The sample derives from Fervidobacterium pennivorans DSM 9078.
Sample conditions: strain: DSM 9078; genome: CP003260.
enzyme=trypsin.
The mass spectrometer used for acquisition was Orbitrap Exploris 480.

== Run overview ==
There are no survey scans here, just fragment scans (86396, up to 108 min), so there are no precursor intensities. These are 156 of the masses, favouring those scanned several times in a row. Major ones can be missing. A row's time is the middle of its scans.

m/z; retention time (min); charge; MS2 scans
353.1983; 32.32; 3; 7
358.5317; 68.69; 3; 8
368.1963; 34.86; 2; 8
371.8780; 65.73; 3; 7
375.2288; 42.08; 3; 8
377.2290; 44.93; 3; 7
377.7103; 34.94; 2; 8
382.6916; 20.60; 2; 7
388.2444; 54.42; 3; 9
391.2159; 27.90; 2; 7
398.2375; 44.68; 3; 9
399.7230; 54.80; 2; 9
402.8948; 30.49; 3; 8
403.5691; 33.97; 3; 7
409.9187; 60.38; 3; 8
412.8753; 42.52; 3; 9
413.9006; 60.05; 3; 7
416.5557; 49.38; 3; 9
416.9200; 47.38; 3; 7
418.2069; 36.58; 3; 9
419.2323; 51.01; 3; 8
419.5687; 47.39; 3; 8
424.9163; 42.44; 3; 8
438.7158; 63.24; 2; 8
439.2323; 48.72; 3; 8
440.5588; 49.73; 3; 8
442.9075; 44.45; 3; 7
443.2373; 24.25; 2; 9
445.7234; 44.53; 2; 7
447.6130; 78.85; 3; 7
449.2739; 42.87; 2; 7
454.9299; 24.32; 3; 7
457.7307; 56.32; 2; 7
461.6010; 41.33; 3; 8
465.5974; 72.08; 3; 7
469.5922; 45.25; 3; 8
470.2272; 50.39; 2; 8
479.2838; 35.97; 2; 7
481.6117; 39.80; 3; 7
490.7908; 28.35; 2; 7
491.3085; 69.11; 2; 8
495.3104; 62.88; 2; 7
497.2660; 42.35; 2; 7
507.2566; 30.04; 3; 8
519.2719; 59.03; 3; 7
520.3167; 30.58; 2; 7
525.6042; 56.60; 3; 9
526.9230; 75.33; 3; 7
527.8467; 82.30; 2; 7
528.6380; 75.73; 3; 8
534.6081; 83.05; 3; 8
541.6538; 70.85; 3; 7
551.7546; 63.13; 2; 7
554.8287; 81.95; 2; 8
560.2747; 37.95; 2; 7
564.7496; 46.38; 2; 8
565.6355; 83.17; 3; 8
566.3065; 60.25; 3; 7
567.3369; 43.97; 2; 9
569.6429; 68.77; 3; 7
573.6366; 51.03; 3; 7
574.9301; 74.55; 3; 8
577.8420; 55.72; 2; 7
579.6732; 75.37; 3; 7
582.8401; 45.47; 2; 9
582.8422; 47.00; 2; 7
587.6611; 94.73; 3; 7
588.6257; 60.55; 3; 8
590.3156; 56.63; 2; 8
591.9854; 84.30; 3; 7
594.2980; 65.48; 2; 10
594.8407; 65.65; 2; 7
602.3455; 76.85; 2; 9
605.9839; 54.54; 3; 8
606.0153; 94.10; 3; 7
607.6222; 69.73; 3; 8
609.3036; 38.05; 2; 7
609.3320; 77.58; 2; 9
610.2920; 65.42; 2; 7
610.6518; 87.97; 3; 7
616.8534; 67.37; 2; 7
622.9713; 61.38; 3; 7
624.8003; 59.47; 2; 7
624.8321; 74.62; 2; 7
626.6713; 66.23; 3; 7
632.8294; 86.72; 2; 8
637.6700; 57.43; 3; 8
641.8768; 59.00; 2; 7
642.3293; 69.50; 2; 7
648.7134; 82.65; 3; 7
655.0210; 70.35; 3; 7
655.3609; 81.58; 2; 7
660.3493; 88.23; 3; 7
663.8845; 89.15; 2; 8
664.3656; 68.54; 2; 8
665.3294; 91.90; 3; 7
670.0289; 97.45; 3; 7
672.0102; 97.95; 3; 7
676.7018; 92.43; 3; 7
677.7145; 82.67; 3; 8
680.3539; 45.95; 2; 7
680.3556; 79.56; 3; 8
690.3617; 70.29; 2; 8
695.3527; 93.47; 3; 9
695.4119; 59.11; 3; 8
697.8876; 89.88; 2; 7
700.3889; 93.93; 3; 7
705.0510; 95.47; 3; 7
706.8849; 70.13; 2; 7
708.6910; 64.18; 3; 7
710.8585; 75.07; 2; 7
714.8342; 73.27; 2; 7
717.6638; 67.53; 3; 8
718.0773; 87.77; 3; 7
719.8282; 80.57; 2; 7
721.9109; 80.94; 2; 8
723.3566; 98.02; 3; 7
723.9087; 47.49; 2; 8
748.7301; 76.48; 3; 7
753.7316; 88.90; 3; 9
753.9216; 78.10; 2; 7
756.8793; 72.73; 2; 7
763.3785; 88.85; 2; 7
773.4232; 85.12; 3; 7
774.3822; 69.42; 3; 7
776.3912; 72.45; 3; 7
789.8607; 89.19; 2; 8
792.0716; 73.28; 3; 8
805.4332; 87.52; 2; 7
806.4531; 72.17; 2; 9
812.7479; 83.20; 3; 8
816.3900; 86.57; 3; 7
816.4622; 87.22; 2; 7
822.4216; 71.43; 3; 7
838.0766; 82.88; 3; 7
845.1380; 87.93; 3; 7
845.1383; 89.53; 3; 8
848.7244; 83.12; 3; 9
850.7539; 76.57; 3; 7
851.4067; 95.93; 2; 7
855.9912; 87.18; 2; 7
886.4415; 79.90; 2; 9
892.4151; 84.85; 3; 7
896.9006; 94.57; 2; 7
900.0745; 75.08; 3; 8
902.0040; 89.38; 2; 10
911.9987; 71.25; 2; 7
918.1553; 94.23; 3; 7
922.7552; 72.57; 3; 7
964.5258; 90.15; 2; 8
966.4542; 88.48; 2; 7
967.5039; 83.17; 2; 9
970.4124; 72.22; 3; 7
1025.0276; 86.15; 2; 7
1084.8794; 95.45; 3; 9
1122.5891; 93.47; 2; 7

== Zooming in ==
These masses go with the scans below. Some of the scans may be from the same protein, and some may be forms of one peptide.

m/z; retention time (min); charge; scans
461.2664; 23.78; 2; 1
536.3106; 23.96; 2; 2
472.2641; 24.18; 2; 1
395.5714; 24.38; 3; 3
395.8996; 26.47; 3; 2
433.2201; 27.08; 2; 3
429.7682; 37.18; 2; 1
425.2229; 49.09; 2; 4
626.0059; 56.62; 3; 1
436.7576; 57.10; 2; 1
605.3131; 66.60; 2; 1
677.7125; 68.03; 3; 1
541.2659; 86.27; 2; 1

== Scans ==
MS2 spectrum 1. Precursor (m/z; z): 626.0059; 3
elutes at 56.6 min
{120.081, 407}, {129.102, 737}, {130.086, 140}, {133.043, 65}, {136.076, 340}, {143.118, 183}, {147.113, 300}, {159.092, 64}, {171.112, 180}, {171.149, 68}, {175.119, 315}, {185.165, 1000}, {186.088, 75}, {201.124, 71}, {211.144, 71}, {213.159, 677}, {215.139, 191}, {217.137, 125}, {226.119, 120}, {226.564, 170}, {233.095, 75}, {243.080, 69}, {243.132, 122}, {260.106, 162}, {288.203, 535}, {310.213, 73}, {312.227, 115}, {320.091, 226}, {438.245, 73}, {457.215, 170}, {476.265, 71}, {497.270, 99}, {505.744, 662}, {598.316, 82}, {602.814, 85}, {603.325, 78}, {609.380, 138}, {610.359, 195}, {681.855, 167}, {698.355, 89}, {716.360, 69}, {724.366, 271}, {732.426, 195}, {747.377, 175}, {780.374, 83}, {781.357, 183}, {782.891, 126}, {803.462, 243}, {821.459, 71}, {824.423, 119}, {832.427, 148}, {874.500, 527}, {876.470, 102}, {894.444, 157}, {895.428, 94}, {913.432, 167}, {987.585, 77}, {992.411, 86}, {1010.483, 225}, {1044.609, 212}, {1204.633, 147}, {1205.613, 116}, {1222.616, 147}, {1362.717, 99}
Explained peaks: y1 147.113; y4 476.265; y7 732.426; y8 803.462; y9 874.500; y10 987.585; y11 1044.609; y12 1204.633; y12 2+ 602.814; y14 1362.717; y14 2+ 681.855; y15 2+ 747.377; y16 2+ 782.891; y17 2+ 832.427; b2 213.159; b3 312.227; y1-H2O 129.102; y1-NH3 130.086; a2 185.165; internal AMG 260.106; imm C(cam) 133.043
Plausible peptides:
- IVVAMGTC[+57.0215]GIAAGAKDTLK (0.99)

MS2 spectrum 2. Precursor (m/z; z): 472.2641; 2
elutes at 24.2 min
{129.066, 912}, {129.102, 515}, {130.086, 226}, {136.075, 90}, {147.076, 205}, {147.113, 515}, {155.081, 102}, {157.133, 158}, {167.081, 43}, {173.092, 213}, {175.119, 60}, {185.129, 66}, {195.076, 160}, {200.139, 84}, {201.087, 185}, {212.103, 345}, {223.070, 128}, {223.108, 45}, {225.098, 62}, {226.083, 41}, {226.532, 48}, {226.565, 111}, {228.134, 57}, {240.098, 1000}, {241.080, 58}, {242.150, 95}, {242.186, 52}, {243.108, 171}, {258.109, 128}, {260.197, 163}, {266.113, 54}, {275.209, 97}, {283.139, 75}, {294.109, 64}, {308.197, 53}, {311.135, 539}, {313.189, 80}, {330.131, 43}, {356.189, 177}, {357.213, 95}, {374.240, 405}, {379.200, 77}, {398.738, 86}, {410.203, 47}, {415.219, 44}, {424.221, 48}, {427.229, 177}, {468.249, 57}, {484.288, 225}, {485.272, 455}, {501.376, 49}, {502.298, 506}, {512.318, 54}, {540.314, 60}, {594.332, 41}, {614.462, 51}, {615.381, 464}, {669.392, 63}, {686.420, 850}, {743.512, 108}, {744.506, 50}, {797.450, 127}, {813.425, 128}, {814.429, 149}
Explained peaks: y1 147.113; y2 260.197; y3 374.240; y4 502.298; y5 615.381; y5 2+ 308.197; y6 686.420; b2 258.109; y1-H2O 129.102; y1-NH3 130.086; y2-H2O 242.186; y3-NH3 357.213; y4-H2O 484.288; y4-NH3 485.272; y6-NH3 669.392; y7-NH3 797.450; b2-H2O 240.098; b2-NH3 241.080; b3-H2O 311.135; b4-H2O 424.221; internal AL-CO 157.133; internal AL 185.129; internal NI-CO 200.139; internal NI 228.134; internal LQ 242.150; internal QN 243.108; internal QAL 313.189; internal ALQN 427.229
Plausible peptides:
- EQALQNIK (0.99)

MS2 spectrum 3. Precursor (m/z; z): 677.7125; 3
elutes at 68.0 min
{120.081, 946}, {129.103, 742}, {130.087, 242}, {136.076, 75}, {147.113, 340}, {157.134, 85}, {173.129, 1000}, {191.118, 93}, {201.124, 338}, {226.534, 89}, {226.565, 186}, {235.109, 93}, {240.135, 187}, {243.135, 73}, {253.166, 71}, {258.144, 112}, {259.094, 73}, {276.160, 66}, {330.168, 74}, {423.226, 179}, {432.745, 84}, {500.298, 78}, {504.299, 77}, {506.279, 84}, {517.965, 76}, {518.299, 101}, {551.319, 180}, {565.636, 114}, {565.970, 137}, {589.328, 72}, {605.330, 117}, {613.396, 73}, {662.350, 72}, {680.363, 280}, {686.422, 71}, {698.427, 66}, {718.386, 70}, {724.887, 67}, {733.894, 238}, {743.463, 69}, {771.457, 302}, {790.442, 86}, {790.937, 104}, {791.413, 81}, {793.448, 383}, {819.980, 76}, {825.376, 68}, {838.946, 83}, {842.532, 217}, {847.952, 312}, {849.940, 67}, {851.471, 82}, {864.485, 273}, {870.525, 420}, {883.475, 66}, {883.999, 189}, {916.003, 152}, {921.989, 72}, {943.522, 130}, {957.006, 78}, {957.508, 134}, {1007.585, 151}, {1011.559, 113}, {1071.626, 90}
Explained peaks: y1 147.113; y6 686.422; y8 943.522; y9 1071.626; y15 2+ 916.003; b2 201.124; b3 330.168; y1-H2O 129.103; y1-NH3 130.087; a2 173.129
Plausible peptides:
- SLEELM[+15.9949]KIKEQALQNIK (0.90)

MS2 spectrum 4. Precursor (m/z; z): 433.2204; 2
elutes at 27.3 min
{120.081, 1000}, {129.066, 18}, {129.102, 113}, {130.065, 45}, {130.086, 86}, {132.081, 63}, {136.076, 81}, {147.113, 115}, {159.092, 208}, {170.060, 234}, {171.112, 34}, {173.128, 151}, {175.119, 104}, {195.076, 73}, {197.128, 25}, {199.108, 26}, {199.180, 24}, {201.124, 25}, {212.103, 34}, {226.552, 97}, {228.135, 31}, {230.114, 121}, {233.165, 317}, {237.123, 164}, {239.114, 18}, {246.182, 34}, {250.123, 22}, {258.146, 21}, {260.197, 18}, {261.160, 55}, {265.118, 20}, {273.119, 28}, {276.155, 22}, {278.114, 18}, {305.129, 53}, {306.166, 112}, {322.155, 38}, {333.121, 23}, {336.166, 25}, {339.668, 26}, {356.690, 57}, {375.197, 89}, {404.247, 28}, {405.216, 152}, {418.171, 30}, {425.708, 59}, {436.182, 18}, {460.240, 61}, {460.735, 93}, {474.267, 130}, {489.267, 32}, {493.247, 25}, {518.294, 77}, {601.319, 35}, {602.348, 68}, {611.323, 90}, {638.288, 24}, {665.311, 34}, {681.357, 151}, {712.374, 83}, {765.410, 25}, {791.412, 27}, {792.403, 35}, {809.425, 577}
Explained peaks: y1 147.113; y2 276.155; y5 665.311; b2 201.124; y1-H2O 129.102; y1-NH3 130.086; y2-H2O 258.146; y5-CH4SO 601.319; a2 173.128
Plausible peptides:
- VTEM[+15.9949]LEK (0.35)
- something else (0.65)
Likely also present: FLTQPTHVAER (3+, m/z 433.57): y1 175.119; b2 261.160; y3 375.197; y4 474.267; y5 611.323; y6 712.374; y7 809.425

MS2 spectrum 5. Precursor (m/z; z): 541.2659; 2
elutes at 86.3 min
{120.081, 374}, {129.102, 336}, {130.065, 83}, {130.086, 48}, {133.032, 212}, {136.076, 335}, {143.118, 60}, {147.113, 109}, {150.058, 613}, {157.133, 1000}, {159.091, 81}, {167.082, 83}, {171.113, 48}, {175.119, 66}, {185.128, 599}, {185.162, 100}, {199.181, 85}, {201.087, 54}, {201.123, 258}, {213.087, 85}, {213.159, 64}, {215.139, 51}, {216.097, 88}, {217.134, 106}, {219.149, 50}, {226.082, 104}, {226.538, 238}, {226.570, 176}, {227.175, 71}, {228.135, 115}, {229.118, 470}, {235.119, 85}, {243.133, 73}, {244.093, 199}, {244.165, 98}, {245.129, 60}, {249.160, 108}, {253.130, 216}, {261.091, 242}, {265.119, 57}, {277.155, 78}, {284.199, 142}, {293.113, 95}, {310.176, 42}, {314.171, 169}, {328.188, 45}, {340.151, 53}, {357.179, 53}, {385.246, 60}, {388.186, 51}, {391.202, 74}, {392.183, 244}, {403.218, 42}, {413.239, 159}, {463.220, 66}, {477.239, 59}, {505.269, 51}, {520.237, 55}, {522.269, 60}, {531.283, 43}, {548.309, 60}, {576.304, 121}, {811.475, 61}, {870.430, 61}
Explained peaks: y1 150.058; b2 185.128; b3 284.199; b4 413.239; b5 576.304; y2-H2O 261.091; a2 157.133; a4 385.246; a5 548.309; internal LNE 357.179; internal VEY 392.183; internal IVEY 505.269; internal EYLN 520.237; imm Y 136.076
Plausible peptides:
- AIVEYLNEM (0.98)

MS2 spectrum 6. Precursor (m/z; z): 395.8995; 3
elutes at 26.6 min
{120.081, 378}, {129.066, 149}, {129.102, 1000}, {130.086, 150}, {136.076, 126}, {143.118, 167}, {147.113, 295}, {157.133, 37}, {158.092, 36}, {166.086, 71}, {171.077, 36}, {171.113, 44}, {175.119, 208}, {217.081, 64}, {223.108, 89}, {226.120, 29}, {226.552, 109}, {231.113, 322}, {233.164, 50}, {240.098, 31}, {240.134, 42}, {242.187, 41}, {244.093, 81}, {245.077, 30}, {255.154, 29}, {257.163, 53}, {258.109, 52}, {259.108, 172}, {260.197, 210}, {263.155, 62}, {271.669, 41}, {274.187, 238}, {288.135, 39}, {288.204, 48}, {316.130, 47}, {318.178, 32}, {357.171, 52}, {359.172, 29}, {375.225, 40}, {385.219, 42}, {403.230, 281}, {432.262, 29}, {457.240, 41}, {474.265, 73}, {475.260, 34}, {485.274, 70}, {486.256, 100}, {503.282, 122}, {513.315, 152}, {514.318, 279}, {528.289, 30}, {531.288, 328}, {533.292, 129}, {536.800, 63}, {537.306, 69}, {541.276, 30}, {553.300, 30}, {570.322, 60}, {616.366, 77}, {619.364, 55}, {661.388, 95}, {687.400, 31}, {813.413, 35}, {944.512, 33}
Explained peaks: y1 147.113; y2 260.197; y3 375.225; y4 503.282; y5 616.366; y6 687.400; y8 944.512; y9 2+ 536.800; b2 242.187; b5 570.322; y1-H2O 129.102; y1-NH3 130.086; y4-H2O 485.274; y4-NH3 486.256; y9-NH3 2+ 528.289; b5-NH3 553.300; y9 2+ 13C 537.306
Plausible peptides:
- IKEQALQN[+0.9840]IK (0.95)

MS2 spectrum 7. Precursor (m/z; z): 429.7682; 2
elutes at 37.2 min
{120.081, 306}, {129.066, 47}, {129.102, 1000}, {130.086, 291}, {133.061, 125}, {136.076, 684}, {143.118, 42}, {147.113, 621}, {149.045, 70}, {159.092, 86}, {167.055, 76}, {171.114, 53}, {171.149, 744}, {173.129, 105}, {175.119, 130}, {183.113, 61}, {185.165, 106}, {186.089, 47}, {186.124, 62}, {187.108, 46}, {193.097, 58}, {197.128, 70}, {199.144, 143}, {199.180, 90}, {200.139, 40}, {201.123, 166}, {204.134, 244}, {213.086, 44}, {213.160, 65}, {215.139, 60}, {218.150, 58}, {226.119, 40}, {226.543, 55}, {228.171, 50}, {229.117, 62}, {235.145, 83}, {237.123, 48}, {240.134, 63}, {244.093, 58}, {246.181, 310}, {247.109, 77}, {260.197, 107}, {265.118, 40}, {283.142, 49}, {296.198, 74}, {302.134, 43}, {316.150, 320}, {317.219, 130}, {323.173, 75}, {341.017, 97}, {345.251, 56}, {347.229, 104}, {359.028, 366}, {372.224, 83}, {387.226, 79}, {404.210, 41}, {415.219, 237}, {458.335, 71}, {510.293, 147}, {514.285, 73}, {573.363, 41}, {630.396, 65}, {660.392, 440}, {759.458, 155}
Explained peaks: y1 147.113; y2 246.181; y3 345.251; y4 458.335; y5 573.363; y6 660.392; y7 759.458; b2 199.144; b5 514.285; y1-H2O 129.102; y1-NH3 130.086; y2-H2O 228.171; a2 171.149; internal VSD 302.134; internal SDL 316.150; internal VSDL 415.219
Plausible peptides:
- VVSDLVVK (0.99)

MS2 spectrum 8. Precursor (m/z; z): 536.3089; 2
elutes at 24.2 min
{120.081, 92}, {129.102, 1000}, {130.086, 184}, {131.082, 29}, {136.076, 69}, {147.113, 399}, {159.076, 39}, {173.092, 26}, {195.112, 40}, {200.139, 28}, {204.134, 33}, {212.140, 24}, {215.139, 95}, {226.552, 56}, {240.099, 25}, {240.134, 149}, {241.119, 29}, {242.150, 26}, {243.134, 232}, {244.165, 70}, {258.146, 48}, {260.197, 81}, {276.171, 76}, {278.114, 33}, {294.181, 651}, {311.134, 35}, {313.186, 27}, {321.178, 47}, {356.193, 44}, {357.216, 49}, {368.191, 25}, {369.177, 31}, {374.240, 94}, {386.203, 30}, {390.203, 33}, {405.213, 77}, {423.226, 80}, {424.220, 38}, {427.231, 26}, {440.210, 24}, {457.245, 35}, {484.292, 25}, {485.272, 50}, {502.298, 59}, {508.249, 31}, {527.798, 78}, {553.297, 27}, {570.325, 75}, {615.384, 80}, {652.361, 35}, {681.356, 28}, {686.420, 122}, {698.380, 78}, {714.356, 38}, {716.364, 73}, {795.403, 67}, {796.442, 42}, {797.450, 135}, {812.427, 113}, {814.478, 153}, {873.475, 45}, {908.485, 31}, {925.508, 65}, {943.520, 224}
Against scan 2, the neutral mass is about 128.09 Da heavier. The peaks in common include scan 2's y1, y2, y3, y4, y5 and y6. Shifted by that mass: that scan's b2 to 386.203 (b3 here).
Explained peaks: y1 147.113; y2 260.197; y3 374.240; y4 502.298; y5 615.384; y6 686.420; y7 814.478; y8 943.520; b2 258.146; b3 386.203; b4 457.245; b5 570.325; b6 698.380; b7 812.427; b8 925.508; y1-H2O 129.102; y1-NH3 130.086; y3-NH3 357.216; y4-NH3 485.272; y7-NH3 797.450; b2-H2O 240.134; b2-NH3 241.119; b3-H2O 368.191; b3-NH3 369.177; b4-NH3 440.210; b5-NH3 553.297; b6-NH3 681.356; b7-NH3 795.403; b8-NH3 908.485; precursor-NH3 2+ 527.798; internal LQ 242.150; internal QAL 313.186; internal LQN 356.193; internal ALQN 427.231
Plausible peptides:
- KEQALQNIK (0.99)

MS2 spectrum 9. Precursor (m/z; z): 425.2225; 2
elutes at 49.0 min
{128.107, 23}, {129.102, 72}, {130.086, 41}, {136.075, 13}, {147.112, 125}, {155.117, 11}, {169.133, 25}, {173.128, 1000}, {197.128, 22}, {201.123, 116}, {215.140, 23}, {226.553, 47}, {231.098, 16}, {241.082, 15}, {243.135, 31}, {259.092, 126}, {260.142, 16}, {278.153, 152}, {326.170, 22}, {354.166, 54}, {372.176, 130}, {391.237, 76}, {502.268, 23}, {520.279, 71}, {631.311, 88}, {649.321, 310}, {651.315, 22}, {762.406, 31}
Explained peaks: y1 147.112; y2 278.153; y3 391.237; y4 520.279; y5 649.321; y6 762.406; b2 201.123; y1-H2O 129.102; y1-NH3 130.086; y2-H2O 260.142; y4-H2O 502.268; y5-H2O 631.311; a2 173.128; internal LE-CO 215.140; internal EE-CO 231.098; internal EE-H2O 241.082; internal LE 243.135; internal EE 259.092; internal LEE-H2O 354.166; internal LEE 372.176
Plausible peptides:
- SLEELMK (0.99)

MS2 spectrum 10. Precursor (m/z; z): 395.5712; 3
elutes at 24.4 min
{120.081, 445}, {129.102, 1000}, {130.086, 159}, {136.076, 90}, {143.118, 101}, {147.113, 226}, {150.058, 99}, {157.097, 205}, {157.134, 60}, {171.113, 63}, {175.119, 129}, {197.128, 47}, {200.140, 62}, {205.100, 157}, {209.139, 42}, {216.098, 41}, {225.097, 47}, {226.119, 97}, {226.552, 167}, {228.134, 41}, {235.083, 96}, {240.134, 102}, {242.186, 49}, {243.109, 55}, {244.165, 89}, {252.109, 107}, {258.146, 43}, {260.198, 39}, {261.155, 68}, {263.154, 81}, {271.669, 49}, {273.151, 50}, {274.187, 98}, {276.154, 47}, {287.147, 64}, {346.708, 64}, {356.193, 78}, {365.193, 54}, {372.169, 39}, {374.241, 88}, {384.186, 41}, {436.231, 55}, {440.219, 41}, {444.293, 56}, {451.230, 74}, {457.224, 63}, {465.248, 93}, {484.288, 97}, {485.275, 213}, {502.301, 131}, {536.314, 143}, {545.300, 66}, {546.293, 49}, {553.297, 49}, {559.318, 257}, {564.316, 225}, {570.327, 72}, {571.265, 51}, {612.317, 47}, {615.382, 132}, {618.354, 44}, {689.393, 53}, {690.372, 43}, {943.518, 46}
Compared with scan 6, this peptide measures about 0.98 Da lighter. Shared peaks include that scan's b2, b5, y1 and y2. Shifted by that mass, divided by the ion's charge: that scan's y3 to 374.241, y4 to 502.301, y5 to 615.382, y8 to 943.518, y9 2+ to 536.314.
Explained peaks: y1 147.113; y2 260.198; y3 374.241; y4 502.301; y5 615.382; y8 943.518; y9 2+ 536.314; b2 242.186; b5 570.327; y1-H2O 129.102; y1-NH3 130.086; y4-H2O 484.288; y4-NH3 485.275; b5-NH3 553.297
Plausible peptides:
- IKEQALQNIK (0.99)
Likely also present: NHIAHFGFNK (3+, m/z 395.54): b2 252.109; y2 261.155; b3 365.193; b4 436.231; y4 465.248; y5 612.317

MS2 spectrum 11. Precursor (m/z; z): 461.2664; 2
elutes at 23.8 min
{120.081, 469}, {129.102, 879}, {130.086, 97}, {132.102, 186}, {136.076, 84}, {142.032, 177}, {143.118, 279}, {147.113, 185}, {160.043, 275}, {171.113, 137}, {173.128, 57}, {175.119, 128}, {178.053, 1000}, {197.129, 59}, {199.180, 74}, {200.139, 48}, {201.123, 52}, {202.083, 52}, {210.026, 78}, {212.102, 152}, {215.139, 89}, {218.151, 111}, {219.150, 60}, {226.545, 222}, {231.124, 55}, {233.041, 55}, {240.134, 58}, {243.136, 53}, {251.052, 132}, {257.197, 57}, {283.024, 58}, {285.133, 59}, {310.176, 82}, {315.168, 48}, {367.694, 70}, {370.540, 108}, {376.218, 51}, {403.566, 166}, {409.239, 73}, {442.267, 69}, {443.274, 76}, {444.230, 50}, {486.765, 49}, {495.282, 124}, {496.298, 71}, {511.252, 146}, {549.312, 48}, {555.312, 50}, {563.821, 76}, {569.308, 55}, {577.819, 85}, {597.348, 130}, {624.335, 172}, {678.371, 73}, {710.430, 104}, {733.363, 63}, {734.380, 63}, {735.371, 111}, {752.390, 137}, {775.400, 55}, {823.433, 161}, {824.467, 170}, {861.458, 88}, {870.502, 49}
Explained peaks: y1 175.119; y4 496.298; y5 597.348; y6 710.430; y7 824.467; b2 212.102
Plausible peptides:
- PNLTAHLR (0.90)
Likely also present: VAQLSNYK (2+, m/z 461.75): y1 147.113; b2 171.113; y2 310.176; y4 511.252; y5 624.335; y6 752.390; y7 823.433

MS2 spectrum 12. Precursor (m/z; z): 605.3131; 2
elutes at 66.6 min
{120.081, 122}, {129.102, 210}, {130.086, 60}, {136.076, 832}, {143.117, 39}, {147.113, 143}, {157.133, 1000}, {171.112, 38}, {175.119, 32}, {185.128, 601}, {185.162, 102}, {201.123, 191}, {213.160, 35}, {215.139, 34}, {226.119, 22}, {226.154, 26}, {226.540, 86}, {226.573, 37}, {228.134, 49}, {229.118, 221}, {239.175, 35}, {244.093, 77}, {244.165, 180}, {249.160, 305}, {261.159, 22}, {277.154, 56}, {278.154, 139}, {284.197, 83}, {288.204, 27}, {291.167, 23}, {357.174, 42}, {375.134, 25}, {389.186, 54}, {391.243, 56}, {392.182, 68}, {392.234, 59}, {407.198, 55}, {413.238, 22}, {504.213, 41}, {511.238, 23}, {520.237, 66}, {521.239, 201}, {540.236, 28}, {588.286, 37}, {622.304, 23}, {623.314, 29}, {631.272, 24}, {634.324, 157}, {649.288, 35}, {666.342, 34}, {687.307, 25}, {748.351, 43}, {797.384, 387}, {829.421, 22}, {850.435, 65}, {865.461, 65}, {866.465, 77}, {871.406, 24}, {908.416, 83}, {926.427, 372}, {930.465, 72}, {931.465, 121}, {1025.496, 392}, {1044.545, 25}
Against scan 5, the neutral mass is about 128.09 Da heavier. Recurring here: that scan's b2, b3 and b4. Shifted by that mass: scan 5's y1 to 278.154 (y2 here).
Explained peaks: y1 147.113; y2 278.154; y3 407.198; y4 521.239; y5 634.324; y6 797.384; y7 926.427; y8 1025.496; b2 185.128; b3 284.197; b4 413.238; y1-H2O 129.102; y1-NH3 130.086; y3-H2O 389.186; y4-NH3 504.213; y7-H2O 908.416; a2 157.133; internal VE-CO 201.123; internal IV 213.160; internal LN 228.134; internal VE 229.118; internal NE 244.093; internal YL-CO 249.160; internal YL 277.154; internal LNE 357.174; internal NEM 375.134; internal VEY 392.182; internal EYLN 520.237; imm Y 136.076
Plausible peptides:
- AIVEYLNEMK (0.99)

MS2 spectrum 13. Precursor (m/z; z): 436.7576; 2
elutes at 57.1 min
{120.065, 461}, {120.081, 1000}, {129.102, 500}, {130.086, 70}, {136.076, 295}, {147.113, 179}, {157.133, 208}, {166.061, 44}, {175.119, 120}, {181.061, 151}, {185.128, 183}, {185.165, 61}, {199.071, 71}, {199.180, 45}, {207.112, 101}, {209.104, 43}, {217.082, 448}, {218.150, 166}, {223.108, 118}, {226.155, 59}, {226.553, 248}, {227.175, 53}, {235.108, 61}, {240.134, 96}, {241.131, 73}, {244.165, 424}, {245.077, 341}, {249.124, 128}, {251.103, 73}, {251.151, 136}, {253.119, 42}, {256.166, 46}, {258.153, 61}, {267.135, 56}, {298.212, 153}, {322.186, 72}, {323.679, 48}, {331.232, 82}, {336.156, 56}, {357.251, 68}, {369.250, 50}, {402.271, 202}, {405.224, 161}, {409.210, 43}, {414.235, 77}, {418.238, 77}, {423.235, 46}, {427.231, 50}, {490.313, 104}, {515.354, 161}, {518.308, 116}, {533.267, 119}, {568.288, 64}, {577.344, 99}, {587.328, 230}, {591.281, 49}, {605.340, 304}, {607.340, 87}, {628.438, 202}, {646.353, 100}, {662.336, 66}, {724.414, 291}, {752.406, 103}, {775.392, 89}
Explained peaks: no assignments
Plausible peptides: unknown

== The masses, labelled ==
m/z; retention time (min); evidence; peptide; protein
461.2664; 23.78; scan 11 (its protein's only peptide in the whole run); PNLTAHLR; Membrane-bound metal-dependent hydrolase (DUF457) (H9UEB8) (rests on one peptide)
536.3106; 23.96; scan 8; KEQALQNIK; Ferredoxin (H9UCH8)
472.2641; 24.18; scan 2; EQALQNIK; Ferredoxin (H9UCH8)
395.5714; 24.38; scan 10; IKEQALQNIK; Ferredoxin (H9UCH8)
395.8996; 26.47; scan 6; IKEQALQN[+0.9840]IK; Ferredoxin (H9UCH8)
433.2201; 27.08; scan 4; VTEM[+15.9949]LEK (only a guess); -
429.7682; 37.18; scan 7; VVSDLVVK; Ferredoxin (H9UCH8)
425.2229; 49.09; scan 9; SLEELMK; Ferredoxin (H9UCH8)
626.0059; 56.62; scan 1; IVVAMGTC[+57.0215]GIAAGAKDTLK; Ferredoxin (H9UCH8)
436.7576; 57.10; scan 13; no label; -
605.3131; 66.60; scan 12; AIVEYLNEMK; Ferredoxin (H9UCH8)
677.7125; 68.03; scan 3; SLEELM[+15.9949]KIKEQALQNIK; Ferredoxin (H9UCH8)
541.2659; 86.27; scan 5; AIVEYLNEM; Ferredoxin (H9UCH8)

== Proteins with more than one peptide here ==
- Scans 1, 2, 3, 5, 6, 7, 8, 9, 10 and 12: 9 peptides of Ferredoxin (Ferpe_1120, H9UCH8). These scans cover residues 6-22, 32-60 and 114-121 of its 125 residues.